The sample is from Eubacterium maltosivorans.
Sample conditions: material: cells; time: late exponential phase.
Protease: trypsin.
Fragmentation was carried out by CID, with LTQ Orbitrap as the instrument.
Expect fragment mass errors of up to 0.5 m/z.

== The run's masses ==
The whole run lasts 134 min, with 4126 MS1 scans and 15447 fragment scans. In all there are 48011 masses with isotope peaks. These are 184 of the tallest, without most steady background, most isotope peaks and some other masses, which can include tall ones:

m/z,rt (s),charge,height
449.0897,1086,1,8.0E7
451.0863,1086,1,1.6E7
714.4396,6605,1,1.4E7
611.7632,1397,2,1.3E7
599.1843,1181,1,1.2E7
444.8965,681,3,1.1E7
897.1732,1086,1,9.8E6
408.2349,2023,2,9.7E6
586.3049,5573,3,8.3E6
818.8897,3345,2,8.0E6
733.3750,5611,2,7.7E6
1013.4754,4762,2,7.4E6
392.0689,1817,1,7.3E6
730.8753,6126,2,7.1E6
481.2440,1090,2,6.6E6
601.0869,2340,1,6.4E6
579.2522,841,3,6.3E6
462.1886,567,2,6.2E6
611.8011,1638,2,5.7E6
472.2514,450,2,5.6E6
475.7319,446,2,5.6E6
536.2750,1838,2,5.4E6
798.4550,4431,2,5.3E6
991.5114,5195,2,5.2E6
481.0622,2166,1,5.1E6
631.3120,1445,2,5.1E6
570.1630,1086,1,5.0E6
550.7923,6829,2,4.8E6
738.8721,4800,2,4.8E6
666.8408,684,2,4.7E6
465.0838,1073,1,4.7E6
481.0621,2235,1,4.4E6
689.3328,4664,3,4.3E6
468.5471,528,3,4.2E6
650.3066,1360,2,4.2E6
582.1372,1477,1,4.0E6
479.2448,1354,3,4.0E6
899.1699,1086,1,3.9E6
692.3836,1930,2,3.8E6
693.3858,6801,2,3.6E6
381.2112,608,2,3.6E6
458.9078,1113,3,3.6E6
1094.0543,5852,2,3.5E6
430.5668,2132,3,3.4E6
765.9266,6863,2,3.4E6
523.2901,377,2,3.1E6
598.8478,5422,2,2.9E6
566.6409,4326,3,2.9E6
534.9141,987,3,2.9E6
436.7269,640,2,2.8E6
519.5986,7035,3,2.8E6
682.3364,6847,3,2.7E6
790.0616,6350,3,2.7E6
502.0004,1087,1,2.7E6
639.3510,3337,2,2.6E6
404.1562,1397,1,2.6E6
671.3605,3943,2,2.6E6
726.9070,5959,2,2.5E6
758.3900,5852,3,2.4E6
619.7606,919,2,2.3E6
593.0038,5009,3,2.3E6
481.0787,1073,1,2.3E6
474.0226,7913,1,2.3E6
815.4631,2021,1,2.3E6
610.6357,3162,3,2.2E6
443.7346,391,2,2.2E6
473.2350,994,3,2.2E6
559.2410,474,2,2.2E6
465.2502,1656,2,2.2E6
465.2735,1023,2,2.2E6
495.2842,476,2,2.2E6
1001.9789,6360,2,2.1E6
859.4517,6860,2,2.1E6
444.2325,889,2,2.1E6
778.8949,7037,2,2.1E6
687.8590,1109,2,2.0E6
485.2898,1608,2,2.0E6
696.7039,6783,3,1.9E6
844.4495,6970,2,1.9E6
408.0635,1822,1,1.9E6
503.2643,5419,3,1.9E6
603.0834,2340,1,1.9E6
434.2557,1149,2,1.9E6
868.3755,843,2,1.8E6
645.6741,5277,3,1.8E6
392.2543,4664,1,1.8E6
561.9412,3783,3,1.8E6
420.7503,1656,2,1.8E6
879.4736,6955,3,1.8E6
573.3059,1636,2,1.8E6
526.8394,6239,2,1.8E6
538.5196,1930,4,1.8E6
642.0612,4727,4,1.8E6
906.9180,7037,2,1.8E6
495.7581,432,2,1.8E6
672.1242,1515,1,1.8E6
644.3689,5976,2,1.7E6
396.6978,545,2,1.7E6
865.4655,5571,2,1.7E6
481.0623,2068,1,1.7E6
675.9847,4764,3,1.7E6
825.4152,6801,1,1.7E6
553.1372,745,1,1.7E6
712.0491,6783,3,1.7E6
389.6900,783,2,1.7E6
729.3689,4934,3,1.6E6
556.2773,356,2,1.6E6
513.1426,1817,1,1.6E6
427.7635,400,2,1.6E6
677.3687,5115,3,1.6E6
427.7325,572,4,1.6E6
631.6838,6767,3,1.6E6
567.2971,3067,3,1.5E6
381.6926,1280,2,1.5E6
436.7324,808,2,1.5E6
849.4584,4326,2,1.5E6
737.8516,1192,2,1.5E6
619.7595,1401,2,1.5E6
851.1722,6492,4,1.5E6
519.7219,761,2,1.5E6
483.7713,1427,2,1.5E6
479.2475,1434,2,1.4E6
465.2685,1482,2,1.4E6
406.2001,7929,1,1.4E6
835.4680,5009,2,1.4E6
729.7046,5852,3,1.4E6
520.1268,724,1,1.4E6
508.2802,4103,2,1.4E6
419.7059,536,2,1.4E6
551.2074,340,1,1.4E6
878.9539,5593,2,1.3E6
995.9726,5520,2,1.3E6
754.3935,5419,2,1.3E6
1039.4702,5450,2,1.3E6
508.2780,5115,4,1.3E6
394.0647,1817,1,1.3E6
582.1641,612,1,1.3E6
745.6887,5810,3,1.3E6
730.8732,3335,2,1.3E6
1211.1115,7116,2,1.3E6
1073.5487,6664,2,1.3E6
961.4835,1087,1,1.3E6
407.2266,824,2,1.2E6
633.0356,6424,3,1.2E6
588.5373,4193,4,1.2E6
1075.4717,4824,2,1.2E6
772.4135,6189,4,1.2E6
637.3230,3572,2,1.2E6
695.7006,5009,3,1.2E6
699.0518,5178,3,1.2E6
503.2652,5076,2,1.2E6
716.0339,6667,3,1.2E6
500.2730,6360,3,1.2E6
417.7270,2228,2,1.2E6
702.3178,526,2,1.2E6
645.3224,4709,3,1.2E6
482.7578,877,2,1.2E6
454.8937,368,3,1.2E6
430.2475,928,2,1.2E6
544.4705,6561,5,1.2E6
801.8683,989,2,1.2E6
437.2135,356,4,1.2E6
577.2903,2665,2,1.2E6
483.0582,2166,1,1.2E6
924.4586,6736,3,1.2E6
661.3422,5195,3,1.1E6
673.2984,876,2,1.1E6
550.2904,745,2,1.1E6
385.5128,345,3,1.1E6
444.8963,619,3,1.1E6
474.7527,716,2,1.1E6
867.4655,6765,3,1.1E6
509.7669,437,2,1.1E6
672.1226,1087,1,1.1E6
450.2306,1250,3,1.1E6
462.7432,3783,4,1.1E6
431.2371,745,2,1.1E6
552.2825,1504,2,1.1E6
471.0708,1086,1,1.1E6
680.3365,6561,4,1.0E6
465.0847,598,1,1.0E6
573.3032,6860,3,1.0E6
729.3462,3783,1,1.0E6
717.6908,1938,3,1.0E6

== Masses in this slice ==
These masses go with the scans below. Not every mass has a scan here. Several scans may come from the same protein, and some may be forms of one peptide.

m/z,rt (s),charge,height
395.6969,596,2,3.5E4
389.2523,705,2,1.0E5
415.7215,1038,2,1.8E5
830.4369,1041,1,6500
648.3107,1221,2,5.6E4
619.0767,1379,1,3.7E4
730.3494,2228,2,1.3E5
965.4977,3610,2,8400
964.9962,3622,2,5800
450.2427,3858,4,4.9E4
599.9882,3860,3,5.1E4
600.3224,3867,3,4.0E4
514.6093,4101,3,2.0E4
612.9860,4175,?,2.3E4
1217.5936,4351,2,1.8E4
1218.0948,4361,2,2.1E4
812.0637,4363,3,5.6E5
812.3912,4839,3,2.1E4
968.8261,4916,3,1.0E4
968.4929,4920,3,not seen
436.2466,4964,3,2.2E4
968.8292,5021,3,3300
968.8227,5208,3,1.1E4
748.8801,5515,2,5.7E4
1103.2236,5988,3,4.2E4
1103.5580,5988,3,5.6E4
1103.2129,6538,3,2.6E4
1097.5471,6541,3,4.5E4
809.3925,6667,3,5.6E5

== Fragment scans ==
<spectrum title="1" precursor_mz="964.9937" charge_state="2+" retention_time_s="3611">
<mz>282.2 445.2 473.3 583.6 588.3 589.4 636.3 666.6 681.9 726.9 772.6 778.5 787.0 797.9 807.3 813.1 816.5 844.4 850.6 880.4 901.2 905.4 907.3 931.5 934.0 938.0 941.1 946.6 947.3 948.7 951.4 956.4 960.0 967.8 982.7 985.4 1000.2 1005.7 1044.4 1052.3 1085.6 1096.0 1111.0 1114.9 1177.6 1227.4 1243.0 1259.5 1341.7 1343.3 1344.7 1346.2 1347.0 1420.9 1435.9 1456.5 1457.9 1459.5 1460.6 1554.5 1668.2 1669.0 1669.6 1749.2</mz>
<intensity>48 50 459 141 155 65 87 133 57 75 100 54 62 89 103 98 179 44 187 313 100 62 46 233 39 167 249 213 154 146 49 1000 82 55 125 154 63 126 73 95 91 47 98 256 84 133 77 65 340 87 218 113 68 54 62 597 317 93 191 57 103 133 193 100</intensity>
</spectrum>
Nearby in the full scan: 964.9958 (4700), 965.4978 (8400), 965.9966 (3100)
Call: IVEKINSTLDEVDPDNK, almost certain, 99%
Peak annotations:
y4 473.3
b5 583.6
y5 588.3
y5 isotope 589.4
y7 816.5
y8 931.5
prec-H2O^2+ 956.4
b12 1341.7
b15 1669.0

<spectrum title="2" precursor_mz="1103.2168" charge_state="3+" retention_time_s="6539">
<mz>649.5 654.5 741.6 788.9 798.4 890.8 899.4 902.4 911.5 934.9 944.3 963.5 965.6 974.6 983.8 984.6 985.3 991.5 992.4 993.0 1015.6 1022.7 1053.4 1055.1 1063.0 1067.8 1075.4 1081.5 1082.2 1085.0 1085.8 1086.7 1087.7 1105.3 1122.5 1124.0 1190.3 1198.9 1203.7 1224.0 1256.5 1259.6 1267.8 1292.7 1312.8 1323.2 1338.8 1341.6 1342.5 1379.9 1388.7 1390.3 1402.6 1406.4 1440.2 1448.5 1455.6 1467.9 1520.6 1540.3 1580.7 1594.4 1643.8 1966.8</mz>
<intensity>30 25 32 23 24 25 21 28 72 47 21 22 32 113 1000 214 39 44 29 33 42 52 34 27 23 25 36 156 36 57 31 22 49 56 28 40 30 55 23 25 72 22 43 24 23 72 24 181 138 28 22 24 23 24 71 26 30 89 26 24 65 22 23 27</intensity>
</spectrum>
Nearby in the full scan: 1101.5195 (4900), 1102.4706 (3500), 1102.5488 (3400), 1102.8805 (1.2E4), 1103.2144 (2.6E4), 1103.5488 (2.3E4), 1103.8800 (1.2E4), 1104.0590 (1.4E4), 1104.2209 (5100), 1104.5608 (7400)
Call: QVGGDKVEVSMLVPPGAESHSYEPTPQDIIK, about even, 60%; none of these, about even, 40%
Peak annotations:
y8 911.5
y18-H2O^2+ 974.6
y18^2+ 983.8
y20-NH3^2+ 1081.5
y10 1203.7
y24^2+ 1312.8
b28^2+ 1467.9
y14 1643.8

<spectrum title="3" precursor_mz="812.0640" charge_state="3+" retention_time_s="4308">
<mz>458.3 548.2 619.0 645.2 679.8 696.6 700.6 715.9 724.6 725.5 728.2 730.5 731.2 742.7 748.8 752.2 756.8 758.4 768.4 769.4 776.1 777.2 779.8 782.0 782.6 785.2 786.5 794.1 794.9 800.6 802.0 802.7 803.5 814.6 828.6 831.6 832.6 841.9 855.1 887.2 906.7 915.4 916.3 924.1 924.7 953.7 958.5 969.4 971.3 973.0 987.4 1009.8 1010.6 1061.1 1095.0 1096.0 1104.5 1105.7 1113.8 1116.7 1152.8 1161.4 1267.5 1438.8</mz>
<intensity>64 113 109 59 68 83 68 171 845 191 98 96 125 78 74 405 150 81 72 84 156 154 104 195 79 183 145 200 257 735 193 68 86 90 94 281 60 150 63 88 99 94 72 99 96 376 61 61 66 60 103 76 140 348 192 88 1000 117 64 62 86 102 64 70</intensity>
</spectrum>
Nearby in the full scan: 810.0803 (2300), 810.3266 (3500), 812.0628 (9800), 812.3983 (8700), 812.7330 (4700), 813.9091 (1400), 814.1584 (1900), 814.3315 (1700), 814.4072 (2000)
Call: INSTLDEVDPDNKQIFDQNTK, almost certain, 99%
Peak annotations:
y12^2+ 724.6
y6 752.2
y13^2+ 782.0
b14^2+ 785.2
y14^2+ 831.6
b15^2+ 841.9
b16-H2O^2+ 906.7
b16^2+ 915.4
y16^2+ 953.7
b9-H2O 969.4
b17^2+ 973.0
b9 987.4
y19^2+ 1104.5
y20^2+ 1161.4

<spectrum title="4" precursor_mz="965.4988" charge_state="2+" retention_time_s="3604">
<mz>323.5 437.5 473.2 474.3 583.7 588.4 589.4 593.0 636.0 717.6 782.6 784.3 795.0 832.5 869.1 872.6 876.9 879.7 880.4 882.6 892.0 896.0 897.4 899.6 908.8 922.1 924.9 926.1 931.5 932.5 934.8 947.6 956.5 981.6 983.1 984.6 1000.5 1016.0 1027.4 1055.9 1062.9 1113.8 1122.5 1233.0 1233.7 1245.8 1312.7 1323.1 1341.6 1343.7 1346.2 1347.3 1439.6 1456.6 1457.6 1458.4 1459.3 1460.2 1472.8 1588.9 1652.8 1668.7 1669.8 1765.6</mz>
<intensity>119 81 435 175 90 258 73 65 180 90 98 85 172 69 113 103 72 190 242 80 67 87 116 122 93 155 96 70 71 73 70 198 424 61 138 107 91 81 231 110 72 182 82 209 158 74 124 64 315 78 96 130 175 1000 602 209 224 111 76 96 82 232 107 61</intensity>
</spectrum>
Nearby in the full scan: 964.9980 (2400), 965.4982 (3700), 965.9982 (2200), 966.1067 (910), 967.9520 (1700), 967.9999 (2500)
Call: IVEKINSTLDEVDPDNK selected as M+1, more likely than not, 70%; IVEKINSTLDEVDPDN[Deamidated]K, less likely, 25%
Peak annotations for the leading candidate:
y4 473.2
y4 isotope 474.3
y5 588.4
y5 isotope 589.4
b7 784.3
b16^2+ 892.0
y16-H2O^2+ 899.6
y16^2+ 908.8
y8 931.5
b9-NH3 981.6
y9-NH3 1027.4
b10 1113.8
b12 1341.6
b13-NH3 1439.6
b13 1456.6
b13 isotope 1457.6
b15 1668.7
b15 isotope 1669.8
b16-NH3 1765.6

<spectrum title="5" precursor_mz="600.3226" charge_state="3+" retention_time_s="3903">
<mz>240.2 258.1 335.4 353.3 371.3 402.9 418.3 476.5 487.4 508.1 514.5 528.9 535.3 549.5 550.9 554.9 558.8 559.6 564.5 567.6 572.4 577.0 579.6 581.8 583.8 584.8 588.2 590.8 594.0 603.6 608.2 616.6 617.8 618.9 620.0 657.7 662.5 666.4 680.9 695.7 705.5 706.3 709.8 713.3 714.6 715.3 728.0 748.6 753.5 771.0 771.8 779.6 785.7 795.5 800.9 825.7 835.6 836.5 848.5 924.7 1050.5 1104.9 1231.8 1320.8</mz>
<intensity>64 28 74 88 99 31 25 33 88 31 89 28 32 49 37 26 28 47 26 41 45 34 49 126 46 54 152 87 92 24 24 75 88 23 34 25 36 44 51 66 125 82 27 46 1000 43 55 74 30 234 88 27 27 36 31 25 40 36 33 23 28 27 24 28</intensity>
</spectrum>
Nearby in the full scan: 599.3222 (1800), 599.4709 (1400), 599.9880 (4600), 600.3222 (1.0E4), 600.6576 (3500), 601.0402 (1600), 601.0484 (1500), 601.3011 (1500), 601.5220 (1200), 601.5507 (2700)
Call: EKIPVVFHTELSNER selected as M+1, almost certain, 99%
Peak annotations:
b2-H2O 240.2
b2 258.1
b3-H2O 353.3
b3 371.3
y3 418.3
y13^3+ 514.5
b10-H2O^2+ 581.8
b10^2+ 590.8
prec-H2O^3+ 594.0
b6 666.4
y12-H2O^2+ 705.5
y12^2+ 714.6
y13^2+ 771.0
b7-H2O 795.5
y7 848.5
y10 1231.8

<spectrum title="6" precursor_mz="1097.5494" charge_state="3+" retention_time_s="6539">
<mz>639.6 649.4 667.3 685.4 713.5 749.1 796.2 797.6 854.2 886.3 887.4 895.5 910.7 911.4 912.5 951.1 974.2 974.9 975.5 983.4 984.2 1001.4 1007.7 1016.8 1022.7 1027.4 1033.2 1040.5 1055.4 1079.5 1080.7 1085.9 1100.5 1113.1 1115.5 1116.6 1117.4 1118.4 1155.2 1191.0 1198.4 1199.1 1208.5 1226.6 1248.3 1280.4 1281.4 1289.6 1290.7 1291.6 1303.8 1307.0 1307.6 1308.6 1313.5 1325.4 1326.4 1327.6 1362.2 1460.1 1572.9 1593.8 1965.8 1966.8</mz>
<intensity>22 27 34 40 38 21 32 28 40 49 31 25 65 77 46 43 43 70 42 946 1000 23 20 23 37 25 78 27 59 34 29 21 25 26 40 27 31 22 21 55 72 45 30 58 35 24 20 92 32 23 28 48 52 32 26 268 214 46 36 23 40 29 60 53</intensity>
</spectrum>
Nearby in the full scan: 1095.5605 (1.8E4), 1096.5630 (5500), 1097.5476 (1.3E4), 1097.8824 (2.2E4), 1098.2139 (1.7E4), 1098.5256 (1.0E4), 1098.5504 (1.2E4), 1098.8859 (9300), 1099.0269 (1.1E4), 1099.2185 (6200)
Call: [Gln->pyro-Glu]-QVGGDKVEVSMLVPPGAESHSYEPTPQDIIK, almost certain, 99%
Peak annotations:
b7 667.3
y6 713.5
b8 796.2
b9 895.5
y8 911.4
y8 isotope 912.5
y18^2+ 983.4
y19^2+ 1033.2
y9 1040.5
y21^2+ 1155.2
b12-H2O 1208.5
b12 1226.6
b25^2+ 1289.6
b13-H2O 1307.6
b13 1325.4
b13 isotope 1326.4
y25^2+ 1362.2
b30^2+ 1572.9
y18 1965.8
y18 isotope 1966.8

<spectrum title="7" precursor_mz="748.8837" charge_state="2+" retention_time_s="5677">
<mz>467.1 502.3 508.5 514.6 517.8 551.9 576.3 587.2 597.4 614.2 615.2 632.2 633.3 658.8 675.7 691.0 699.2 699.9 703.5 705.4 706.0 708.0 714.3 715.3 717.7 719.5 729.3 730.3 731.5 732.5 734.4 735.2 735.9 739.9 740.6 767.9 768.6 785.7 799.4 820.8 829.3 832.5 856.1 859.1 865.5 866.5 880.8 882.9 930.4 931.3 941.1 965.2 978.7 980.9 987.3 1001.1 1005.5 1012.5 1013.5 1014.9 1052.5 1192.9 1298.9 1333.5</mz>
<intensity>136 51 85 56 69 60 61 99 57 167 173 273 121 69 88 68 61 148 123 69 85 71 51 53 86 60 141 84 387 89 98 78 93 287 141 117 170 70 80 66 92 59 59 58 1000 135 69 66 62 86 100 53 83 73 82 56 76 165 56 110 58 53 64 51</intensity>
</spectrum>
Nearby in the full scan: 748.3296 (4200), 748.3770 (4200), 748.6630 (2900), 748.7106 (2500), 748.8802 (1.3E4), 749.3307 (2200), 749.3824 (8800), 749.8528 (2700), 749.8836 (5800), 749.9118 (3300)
Call: VVATNFPPYDFAR, almost certain, 99%
Peak annotations:
b5-H2O 467.1
b6-H2O or y10^2+ 614.2
b6-NH3 615.2
b6 632.2
b6 isotope 633.3
b7 729.3
b7 isotope 730.3
prec-H2O^2+ 739.9
y7 865.5
y7 isotope 866.5
y8 1012.5
y8 isotope 1013.5

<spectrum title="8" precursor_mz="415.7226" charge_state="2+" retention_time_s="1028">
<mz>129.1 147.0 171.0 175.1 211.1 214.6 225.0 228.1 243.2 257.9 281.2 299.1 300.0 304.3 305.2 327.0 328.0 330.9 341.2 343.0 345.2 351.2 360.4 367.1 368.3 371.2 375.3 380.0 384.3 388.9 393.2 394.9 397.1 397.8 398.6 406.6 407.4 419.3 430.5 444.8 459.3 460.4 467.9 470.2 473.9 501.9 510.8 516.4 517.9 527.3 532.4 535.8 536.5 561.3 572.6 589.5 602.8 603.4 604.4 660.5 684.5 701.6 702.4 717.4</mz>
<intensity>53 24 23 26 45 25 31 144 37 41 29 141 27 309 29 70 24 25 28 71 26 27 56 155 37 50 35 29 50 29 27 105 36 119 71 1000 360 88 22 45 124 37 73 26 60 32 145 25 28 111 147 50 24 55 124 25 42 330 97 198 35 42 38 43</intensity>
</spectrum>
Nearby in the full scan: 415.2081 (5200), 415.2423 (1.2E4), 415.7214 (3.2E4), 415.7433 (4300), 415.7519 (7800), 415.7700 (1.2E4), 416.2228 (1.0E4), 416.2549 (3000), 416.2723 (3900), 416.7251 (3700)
Call: LNALDER, highly likely, 90%
Peak annotations:
y1 175.1
b2-NH3 211.1
b2 228.1
b3-H2O 281.2
b3 299.1
y2 304.3
prec-H2O^2+ 406.6
y3 419.3
b5 527.3
y4 532.4
y5 603.4
y5 isotope 604.4
y6 717.4

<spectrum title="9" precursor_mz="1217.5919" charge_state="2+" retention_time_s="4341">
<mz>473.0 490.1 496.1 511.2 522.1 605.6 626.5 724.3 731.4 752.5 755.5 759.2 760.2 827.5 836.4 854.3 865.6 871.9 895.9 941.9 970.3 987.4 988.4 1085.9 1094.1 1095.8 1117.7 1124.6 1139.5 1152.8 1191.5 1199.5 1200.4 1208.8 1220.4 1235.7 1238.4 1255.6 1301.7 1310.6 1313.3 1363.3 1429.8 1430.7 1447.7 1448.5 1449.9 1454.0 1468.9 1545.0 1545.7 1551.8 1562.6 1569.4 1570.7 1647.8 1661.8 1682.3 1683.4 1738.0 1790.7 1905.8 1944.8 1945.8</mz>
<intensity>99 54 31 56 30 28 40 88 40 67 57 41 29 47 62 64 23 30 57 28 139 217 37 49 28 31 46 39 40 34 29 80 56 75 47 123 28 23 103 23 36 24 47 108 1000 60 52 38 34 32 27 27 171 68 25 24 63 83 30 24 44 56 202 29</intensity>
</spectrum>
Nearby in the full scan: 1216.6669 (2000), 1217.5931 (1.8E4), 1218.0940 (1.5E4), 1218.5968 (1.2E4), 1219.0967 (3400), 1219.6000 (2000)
Call: INSTLDEVDPDNKQIFDQNTK, almost certain, 99%
Peak annotations:
y4 490.1
b5-H2O 511.2
y12^2+ 724.3
b8-H2O 854.3
y15^2+ 895.9
b9-NH3 970.3
b9 987.4
b9 isotope 988.4
b11 1199.5
b11 isotope 1200.4
y10 1235.7
y12-H2O 1429.8
y12-NH3 1430.7
y12 1447.7
y12 isotope 1448.5
y13-NH3 1545.7
b14-H2O 1551.8
y13 1562.6
y14 1661.8
y15 1790.7
y16 1905.8
b17 1944.8
b17 isotope 1945.8

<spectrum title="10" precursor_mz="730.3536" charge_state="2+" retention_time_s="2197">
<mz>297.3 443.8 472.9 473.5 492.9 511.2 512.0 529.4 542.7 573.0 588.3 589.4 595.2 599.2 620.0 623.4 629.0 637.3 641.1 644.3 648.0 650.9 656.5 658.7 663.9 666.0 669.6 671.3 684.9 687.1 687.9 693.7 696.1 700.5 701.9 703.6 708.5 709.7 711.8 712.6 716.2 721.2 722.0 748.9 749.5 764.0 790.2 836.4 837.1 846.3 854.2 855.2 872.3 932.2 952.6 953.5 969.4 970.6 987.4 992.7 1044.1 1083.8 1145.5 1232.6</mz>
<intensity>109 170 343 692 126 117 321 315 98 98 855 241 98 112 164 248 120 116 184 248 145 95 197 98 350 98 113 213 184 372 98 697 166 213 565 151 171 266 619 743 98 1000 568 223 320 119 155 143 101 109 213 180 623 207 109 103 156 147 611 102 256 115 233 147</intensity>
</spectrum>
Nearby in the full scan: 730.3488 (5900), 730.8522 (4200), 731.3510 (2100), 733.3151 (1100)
Compared with scan 1, the neutral mass is about 469.28 Da lighter. Shared peaks include that scan's y4 and y5. Moved by the same mass: scan 1's b12 to 872.3 (b8 here).
Call: INSTLDEVDPDNK, almost certain, 99%
Peak annotations:
y4 472.9
b5-H2O 511.2
b5 529.4
y5 588.3
y5 isotope 589.4
b6 644.3
y6 687.1
prec-H2O^2+ 721.2
b8 872.3
b9-H2O 969.4
b9 987.4
y10 1145.5
y11 1232.6

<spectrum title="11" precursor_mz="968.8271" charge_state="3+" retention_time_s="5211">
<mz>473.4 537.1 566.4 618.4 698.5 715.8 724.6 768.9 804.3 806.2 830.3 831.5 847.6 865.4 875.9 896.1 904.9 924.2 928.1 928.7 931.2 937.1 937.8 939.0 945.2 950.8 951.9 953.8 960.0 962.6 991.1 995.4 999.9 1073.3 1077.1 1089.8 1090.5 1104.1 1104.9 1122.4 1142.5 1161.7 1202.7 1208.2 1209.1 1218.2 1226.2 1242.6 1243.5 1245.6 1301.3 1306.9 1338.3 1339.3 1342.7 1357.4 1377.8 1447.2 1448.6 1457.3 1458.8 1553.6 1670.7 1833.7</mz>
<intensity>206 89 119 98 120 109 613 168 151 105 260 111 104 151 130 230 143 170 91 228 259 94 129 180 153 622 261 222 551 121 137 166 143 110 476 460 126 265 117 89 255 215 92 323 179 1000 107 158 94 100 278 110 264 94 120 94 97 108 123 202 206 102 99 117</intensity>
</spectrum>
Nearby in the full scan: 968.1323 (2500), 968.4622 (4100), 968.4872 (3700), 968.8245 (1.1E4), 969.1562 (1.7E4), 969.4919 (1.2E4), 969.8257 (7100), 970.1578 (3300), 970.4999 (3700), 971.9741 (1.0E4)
Against scan 3, the neutral mass is about 470.29 Da heavier. Shared peaks include that scan's y12^2+, y16^2+, y19^2+ and y20^2+. Shifted by that mass, divided by the ion's charge: that scan's b15^2+ to 1077.1 (b19^2+ here), b17^2+ to 1208.2 (b21^2+ here).
Call: IVEKIN[Deamidated]STLDEVDPDNKQIFDQNTK, highly likely, 95%
Peak annotations:
b5-NH3 566.4
y10^2+ 618.4
b6 698.5
y12^2+ 724.6
b14-H2O^2+ or y20-H2O^3+ 768.9
y7 865.4
y15^2+ 896.1
y24^3+ 931.2
y16^2+ 953.8
b19^2+ 1077.1
y19^2+ 1104.1
y20^2+ 1161.7
b21^2+ 1208.2
y21^2+ 1218.2
b12 1342.7

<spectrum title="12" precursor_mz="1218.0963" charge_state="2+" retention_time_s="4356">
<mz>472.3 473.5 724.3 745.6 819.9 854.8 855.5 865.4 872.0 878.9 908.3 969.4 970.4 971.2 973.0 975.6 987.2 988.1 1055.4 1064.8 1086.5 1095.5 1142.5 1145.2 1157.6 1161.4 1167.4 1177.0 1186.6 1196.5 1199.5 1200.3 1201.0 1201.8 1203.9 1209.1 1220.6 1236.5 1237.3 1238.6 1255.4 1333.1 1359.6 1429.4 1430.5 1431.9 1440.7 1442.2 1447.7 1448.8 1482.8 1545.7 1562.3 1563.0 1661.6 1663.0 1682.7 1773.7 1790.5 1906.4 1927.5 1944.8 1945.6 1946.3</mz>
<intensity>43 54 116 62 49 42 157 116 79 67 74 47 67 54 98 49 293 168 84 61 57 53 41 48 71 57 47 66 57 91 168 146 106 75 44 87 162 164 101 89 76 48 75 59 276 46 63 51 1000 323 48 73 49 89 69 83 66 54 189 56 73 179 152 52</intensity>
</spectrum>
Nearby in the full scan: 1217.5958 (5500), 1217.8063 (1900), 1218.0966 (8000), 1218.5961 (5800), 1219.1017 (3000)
Call: INSTLDEVDPDNKQIFDQNTK selected as M+1, almost certain, 99%
Peak annotations:
y12^2+ 724.3
b8-NH3 855.5
y7 865.4
b9-H2O 969.4
b9-NH3 970.4
b17^2+ 973.0
b9 987.2
b9 isotope 988.1
b11 1199.5
b11 isotope 1200.3
y12-NH3 1430.5
y12 1447.7
y12 isotope 1448.8
y13-NH3 1545.7
y14 1661.6
b15 1682.7
y15-NH3 1773.7
y15 1790.5
b17 1944.8
b17 isotope 1945.6

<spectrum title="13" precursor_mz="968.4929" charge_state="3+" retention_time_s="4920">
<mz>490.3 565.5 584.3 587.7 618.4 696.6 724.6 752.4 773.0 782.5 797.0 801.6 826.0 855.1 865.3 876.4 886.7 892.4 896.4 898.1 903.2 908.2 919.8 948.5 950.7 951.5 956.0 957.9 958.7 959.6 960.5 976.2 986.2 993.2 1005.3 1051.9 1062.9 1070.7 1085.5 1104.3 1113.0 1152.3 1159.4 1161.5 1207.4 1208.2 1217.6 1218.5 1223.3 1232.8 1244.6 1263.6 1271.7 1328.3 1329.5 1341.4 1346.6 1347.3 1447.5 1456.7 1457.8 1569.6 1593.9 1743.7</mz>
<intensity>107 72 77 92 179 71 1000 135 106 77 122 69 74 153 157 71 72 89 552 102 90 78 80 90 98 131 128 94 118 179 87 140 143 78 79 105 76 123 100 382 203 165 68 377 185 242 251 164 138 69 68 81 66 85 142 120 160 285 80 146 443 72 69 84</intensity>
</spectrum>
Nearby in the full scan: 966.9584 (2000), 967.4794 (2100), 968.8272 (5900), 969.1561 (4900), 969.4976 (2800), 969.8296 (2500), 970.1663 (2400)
Against scan 11, this peptide measures about 1.00 Da lighter. The peaks in common include scan 11's y7, y10^2+, y12^2+, y15^2+, y19^2+ and y20^2+.
Call: IVEKINSTLDEVDPDNKQIFDQNTK, almost certain, 99%
Peak annotations:
y4 490.3
b5-H2O 565.5
y10^2+ 618.4
y12^2+ 724.6
y6 752.4
y13-H2O^2+ 773.0
b15-H2O^2+ 826.0
y22^3+ 855.1
y7 865.3
y15^2+ 896.4
b24^3+ 919.8
b17^2+ 956.0
y8 993.2
a10 1085.5
y19^2+ 1104.3
y20^2+ 1161.5
b21^2+ 1207.4
y21^2+ or y10-H2O 1217.6
b22^2+ 1271.7
y23^2+ 1346.6
y12 1447.5
b13 1456.7

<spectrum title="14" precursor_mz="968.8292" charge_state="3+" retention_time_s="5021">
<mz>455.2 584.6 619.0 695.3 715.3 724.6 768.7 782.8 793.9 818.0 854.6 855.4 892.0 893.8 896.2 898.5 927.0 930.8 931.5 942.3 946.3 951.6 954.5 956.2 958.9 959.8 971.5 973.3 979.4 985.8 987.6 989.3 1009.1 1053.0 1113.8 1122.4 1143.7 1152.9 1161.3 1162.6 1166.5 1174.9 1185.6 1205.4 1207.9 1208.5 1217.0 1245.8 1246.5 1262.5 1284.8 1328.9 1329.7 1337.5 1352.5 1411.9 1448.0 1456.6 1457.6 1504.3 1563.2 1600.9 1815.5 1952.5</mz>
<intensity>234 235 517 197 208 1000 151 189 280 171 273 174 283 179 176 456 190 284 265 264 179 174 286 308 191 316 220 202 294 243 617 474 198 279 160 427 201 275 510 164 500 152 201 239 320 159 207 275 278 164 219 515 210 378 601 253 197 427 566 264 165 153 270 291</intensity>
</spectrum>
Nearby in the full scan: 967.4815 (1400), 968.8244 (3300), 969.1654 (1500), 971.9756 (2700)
Call: IVEKINSTLDEVDPDNKQIFDQNTK selected as M+1, about even, 55%; none of these, about even, 45%
Peak annotations:
y12^2+ 724.6
b16^2+ 892.0
y15^2+ 896.2
b17^2+ 956.2
b10 1113.8
y20^2+ 1161.3
b21^2+ 1207.9
b23^2+ 1328.9
y12 1448.0
b13 1456.6

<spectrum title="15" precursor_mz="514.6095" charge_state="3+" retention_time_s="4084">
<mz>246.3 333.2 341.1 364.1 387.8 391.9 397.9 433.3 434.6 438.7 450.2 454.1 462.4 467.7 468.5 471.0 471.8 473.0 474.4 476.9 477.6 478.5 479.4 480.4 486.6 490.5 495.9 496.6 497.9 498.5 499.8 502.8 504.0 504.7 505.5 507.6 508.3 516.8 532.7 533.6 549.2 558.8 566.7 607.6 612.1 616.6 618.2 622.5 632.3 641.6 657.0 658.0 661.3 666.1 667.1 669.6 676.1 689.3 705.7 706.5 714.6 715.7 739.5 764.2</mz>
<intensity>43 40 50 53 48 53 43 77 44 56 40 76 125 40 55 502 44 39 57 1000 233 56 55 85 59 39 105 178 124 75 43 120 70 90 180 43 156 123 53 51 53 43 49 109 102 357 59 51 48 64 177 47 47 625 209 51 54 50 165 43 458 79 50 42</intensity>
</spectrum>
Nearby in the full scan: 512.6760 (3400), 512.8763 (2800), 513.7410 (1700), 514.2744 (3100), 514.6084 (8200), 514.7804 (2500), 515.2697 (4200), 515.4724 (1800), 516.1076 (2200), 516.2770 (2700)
Call: IPVVFHTELSNER selected as M+1, almost certain, 98%
Peak annotations:
b8^2+ 462.4
y12^3+ 476.9
y4 505.5
prec-H2O^3+ 508.3
y10^2+ 616.6
y5 618.2
y11-H2O^2+ 657.0
y11^2+ 666.1
y12^2+ 714.6

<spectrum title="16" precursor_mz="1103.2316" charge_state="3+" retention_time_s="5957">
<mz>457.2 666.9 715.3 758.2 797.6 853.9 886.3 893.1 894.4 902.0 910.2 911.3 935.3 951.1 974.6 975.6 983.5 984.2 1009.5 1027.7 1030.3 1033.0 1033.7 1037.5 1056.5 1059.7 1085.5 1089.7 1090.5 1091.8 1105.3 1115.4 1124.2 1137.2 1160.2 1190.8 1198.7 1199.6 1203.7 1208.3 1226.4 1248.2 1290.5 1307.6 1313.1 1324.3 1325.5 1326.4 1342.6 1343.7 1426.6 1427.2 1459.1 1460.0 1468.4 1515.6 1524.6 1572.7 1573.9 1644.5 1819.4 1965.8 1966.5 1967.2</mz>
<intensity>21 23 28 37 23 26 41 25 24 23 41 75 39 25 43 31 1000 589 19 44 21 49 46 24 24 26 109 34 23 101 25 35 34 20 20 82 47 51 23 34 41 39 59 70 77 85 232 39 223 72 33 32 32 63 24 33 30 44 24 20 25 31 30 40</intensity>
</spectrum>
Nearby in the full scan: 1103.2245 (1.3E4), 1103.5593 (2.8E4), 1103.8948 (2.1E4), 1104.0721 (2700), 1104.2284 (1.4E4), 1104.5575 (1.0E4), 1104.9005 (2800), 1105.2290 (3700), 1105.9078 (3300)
Relative to scan 6, the neutral mass is about 17.05 Da heavier. Recurring here: that scan's y8, y18, y18^2+ and y19^2+. Moved by the same mass: that scan's b13 to 1342.6.
Call: QVGGDKVEVSMLVPPGAESHSYEPTPQDIIK, almost certain, 99%
Peak annotations:
y16^2+ 886.3
y8 911.3
y18^2+ 983.5
y19^2+ 1033.0
y20^2+ 1089.7
b23-NH3^2+ 1190.8
y22^2+ 1198.7
b12-NH3 1226.4
y11 1290.5
b13-H2O 1324.3
b13-NH3 1325.5
b13-NH3 isotope 1326.4
b13 1342.6
b13 isotope 1343.7
b29^2+ 1524.6
y18 1965.8

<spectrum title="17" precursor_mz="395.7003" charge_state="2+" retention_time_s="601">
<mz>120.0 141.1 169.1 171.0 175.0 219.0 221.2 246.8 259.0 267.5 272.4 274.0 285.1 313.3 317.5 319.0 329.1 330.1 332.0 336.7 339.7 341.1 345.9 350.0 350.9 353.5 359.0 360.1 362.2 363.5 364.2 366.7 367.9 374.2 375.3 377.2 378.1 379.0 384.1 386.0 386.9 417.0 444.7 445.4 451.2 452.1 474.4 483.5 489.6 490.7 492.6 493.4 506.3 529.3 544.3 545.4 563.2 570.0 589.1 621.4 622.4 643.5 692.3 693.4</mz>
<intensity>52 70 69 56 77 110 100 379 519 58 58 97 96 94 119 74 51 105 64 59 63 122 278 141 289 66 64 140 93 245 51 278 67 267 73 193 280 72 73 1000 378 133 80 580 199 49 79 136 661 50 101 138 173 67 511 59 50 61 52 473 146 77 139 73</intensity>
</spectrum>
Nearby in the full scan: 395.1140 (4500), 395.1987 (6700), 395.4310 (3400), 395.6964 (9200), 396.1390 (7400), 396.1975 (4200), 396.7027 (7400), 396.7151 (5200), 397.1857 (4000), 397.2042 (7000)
Call: DMVAGAAR, almost certain, 99%
Peak annotations:
y1 175.0
a2 219.0
b2 246.8
b3 345.9
y4 374.2
y4 isotope 375.3
b4 417.0
y5 445.4
y6 544.3

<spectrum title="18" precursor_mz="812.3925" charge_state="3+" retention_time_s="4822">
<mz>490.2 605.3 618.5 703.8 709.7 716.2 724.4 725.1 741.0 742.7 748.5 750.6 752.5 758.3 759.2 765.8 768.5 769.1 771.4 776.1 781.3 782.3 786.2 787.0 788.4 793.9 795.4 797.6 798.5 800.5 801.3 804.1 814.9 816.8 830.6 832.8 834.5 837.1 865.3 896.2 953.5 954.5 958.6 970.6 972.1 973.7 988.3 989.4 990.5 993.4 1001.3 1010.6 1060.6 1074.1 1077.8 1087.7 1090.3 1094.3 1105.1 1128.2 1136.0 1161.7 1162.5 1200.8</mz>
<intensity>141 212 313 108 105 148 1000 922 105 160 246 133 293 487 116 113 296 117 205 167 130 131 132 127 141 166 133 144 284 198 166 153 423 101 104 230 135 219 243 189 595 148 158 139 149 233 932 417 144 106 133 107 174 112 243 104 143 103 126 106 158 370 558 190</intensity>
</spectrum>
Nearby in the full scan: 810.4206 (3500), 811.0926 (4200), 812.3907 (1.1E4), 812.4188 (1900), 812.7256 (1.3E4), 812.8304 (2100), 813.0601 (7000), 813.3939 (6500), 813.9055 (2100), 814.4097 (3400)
Compared with scan 3, this peptide measures about 0.99 Da heavier. The peaks in common include that scan's y6, y12^2+, y16^2+ and y20^2+.
Call: IN[Deamidated]STLDEVDPDNKQIFDQNTK, more likely than not, 80%; INSTLDEVDPDN[Deamidated]KQIFDQNTK, less likely, 5%
Peak annotations for the leading candidate:
y4 490.2
y5 605.3
y10^2+ 618.5
y12^2+ 724.4
y6 752.5
b14^2+ 786.2
y7 865.3
y15^2+ 896.2
y16^2+ 953.5
b17^2+ 973.7
b9 988.3
b9 isotope 989.4
y8 993.4
y18^2+ 1060.6
y20^2+ 1161.7

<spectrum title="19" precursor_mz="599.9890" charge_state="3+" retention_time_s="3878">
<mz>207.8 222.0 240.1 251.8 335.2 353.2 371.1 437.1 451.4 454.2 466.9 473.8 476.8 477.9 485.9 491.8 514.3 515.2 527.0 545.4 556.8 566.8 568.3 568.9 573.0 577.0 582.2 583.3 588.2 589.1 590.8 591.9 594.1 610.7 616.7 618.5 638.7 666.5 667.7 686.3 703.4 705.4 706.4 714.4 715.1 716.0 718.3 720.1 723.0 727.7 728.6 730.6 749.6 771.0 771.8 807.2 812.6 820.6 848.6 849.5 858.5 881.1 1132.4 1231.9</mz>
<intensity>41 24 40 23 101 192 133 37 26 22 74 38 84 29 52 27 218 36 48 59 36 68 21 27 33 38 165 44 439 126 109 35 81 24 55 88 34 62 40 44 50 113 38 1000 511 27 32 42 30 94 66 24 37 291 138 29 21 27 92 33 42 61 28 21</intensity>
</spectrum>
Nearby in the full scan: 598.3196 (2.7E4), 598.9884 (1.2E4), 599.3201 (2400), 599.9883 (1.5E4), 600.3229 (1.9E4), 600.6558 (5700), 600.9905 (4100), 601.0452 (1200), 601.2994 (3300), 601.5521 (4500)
Call: EKIPVVFHTELSNER, almost certain, 99%
Peak annotations:
b3-H2O 353.2
b3 371.1
b4-NH3 451.4
y12^3+ 476.8
y9^2+ 566.8
b10^2+ 590.8
prec-H2O^3+ 594.1
y10^2+ 616.7
y5 618.5
b6 666.5
y12-H2O^2+ 705.4
y12^2+ 714.4
y13^2+ 771.0
b14^2+ 812.6
y7 848.6
y7 isotope 849.5
y10 1231.9

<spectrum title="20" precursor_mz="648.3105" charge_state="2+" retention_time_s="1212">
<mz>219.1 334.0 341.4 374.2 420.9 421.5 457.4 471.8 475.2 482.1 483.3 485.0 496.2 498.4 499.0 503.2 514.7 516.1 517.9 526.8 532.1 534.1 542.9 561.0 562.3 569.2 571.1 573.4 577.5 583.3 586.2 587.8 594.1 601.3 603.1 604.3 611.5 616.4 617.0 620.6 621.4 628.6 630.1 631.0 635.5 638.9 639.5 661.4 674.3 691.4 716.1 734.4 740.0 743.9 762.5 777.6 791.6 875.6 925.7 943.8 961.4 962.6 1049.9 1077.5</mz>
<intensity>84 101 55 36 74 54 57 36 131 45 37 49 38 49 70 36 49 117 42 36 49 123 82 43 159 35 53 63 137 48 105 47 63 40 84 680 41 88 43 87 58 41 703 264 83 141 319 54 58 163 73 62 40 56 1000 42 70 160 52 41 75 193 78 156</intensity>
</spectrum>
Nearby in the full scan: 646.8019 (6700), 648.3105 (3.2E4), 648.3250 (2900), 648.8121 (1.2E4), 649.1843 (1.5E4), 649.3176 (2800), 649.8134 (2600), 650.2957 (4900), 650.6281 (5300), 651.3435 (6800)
Call: M[Oxidation]ADSIAESTGAVK, almost certain, 99%
Peak annotations:
b2 219.1
b3 334.0
y4 374.2
y5 475.2
b5-H2O 516.1
b5 534.1
y6 562.3
prec-H2O^2+ 639.5
y7-NH3 674.3
y7 691.4
b7 734.4
y8 762.5
y9 875.6
b10-H2O 961.4
y10 962.6
y11 1077.5

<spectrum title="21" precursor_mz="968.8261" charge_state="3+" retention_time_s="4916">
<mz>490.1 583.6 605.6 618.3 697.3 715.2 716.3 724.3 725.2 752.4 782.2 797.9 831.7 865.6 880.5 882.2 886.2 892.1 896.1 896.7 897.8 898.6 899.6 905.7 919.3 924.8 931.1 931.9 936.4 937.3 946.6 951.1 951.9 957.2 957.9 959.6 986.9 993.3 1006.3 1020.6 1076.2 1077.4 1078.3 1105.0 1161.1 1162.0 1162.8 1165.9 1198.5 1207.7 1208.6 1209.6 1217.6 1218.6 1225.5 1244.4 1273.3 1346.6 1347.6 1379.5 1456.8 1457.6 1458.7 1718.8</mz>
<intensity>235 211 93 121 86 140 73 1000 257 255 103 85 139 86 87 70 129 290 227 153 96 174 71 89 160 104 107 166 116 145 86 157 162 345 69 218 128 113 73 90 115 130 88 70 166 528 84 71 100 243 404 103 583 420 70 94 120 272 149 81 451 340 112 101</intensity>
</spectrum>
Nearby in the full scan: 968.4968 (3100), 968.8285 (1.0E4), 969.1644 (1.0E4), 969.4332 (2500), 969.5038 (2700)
Call: IVEKINSTLDEVDPDNKQIFDQNTK selected as M+1, highly likely, 85%; none of these, less likely, 15%
Peak annotations:
y4 490.1
b5 583.6
y10^2+ 618.3
b6 697.3
y12^2+ 724.3
y6 752.4
y13^2+ 782.2
y14^2+ 831.7
y7 865.6
b23^3+ 886.2
b16^2+ 892.1
y15^2+ 896.1
y24^3+ 931.1
y8 993.3
y20^2+ 1161.1
b21^2+ 1207.7
y21-H2O^2+ 1208.6
y21^2+ 1217.6
b11-NH3 1225.5
y23^2+ 1346.6
b24^2+ 1379.5
b13 1456.8
b13 isotope 1457.6

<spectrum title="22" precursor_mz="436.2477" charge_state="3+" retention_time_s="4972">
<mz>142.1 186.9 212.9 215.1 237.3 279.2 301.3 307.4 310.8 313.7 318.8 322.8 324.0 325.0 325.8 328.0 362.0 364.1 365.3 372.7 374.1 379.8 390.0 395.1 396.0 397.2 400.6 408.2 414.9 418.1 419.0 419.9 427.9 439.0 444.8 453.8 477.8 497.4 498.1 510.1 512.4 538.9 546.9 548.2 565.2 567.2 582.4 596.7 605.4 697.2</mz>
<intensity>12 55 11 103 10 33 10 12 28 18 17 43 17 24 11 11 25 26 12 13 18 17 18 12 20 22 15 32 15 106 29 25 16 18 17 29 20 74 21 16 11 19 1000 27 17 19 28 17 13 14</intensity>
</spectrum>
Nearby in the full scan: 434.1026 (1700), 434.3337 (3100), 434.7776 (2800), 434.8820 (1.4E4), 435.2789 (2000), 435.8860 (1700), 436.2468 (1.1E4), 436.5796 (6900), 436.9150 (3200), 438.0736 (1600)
Call: TIVVGDRFPFR, almost certain, 98%
Peak annotations:
a2 186.9
b2 215.1
y8^2+ 497.4
y9^2+ 546.9

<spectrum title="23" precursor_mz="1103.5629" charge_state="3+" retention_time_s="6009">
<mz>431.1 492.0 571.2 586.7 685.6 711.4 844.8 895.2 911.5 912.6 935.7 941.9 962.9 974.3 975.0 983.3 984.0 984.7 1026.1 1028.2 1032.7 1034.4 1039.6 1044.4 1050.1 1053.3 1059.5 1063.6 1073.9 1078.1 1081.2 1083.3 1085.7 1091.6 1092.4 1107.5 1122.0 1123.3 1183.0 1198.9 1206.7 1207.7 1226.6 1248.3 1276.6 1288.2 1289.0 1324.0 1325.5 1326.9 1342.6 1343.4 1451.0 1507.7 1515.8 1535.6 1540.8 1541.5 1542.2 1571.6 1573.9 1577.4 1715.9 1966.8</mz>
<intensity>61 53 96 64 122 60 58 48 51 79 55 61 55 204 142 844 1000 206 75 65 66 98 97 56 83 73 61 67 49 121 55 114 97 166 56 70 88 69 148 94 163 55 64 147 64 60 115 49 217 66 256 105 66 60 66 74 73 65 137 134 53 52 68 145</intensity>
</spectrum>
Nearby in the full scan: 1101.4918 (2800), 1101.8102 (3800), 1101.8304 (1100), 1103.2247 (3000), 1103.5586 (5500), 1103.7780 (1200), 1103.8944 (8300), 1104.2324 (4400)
Call: QVGGDKVEVSMLVPPGAESHSYEPTPQDIIK selected as M+1, about even, 50%; none of these, about even, 50%
Peak annotations:
y8 911.5
b9 912.6
y18^2+ 983.3
b21^2+ 1053.3
y22^2+ 1198.9
b12-NH3 1226.6
y23^2+ 1248.3
b25-H2O^2+ 1289.0
b13 1342.6
b13 isotope 1343.4
b29-H2O^2+ 1515.8
y29^2+ 1540.8

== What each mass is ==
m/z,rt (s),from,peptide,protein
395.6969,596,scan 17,DMVAGAAR,Zinc ABC transporter substrate-binding protein (A0A4P9CAK8)
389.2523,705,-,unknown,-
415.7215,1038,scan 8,LNALDER,Zinc ABC transporter substrate-binding protein (A0A4P9CAK8)
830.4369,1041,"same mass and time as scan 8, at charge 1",LNALDER,Zinc ABC transporter substrate-binding protein (A0A4P9CAK8)
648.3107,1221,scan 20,M[Oxidation]ADSIAESTGAVK,Zinc ABC transporter substrate-binding protein (A0A4P9CAK8)
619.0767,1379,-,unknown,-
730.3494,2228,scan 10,INSTLDEVDPDNK,Zinc ABC transporter substrate-binding protein (A0A4P9CAK8)
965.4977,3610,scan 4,IVEKINSTLDEVDPDNK selected as M+1 (uncertain),Zinc ABC transporter substrate-binding protein (A0A4P9CAK8)
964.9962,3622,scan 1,IVEKINSTLDEVDPDNK,Zinc ABC transporter substrate-binding protein (A0A4P9CAK8)
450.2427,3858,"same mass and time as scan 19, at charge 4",EKIPVVFHTELSNER,Zinc ABC transporter substrate-binding protein (A0A4P9CAK8)
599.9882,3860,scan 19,EKIPVVFHTELSNER,Zinc ABC transporter substrate-binding protein (A0A4P9CAK8)
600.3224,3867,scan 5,EKIPVVFHTELSNER selected as M+1,Zinc ABC transporter substrate-binding protein (A0A4P9CAK8)
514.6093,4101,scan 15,IPVVFHTELSNER selected as M+1,Zinc ABC transporter substrate-binding protein (A0A4P9CAK8)
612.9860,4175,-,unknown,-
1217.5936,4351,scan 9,INSTLDEVDPDNKQIFDQNTK,Zinc ABC transporter substrate-binding protein (A0A4P9CAK8)
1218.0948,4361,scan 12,INSTLDEVDPDNKQIFDQNTK selected as M+1,Zinc ABC transporter substrate-binding protein (A0A4P9CAK8)
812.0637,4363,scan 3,INSTLDEVDPDNKQIFDQNTK,Zinc ABC transporter substrate-binding protein (A0A4P9CAK8)
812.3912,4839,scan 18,IN[Deamidated]STLDEVDPDNKQIFDQNTK (site uncertain),Zinc ABC transporter substrate-binding protein (A0A4P9CAK8)
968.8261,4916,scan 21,IVEKINSTLDEVDPDNKQIFDQNTK selected as M+1,Zinc ABC transporter substrate-binding protein (A0A4P9CAK8)
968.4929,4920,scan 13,IVEKINSTLDEVDPDNKQIFDQNTK,Zinc ABC transporter substrate-binding protein (A0A4P9CAK8)
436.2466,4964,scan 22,TIVVGDRFPFR,Zinc ABC transporter substrate-binding protein (A0A4P9CAK8)
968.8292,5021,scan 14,IVEKINSTLDEVDPDNKQIFDQNTK selected as M+1 (uncertain),"Zinc ABC transporter substrate-binding protein (A0A4P9CAK8), if the peptide is right"
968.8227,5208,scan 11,IVEKIN[Deamidated]STLDEVDPDNKQIFDQNTK,Zinc ABC transporter substrate-binding protein (A0A4P9CAK8)
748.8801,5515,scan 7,VVATNFPPYDFAR,Zinc ABC transporter substrate-binding protein (A0A4P9CAK8)
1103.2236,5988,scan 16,QVGGDKVEVSMLVPPGAESHSYEPTPQDIIK,Zinc ABC transporter substrate-binding protein (A0A4P9CAK8)
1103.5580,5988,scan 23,QVGGDKVEVSMLVPPGAESHSYEPTPQDIIK selected as M+1 (uncertain),"Zinc ABC transporter substrate-binding protein (A0A4P9CAK8), if the peptide is right"
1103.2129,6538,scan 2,QVGGDKVEVSMLVPPGAESHSYEPTPQDIIK (uncertain),"Zinc ABC transporter substrate-binding protein (A0A4P9CAK8), if the peptide is right"
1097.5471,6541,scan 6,[Gln->pyro-Glu]-QVGGDKVEVSMLVPPGAESHSYEPTPQDIIK,Zinc ABC transporter substrate-binding protein (A0A4P9CAK8)
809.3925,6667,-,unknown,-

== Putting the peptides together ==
- Scans 1, 3, 4, 5, 6, 7, 8, 9, 10, 11, 12, 13, 15, 16, 17, 18, 19, 20, 21 and 22: 12 peptides of Zinc ABC transporter substrate-binding protein (CPZ25_015310, A0A4P9CAK8). These scans cover residues 41-84, 169-193, 199-205, 208-215, 217-227 and 265-292 of its 328 residues. Scans 2, 14 and 23 may belong here too.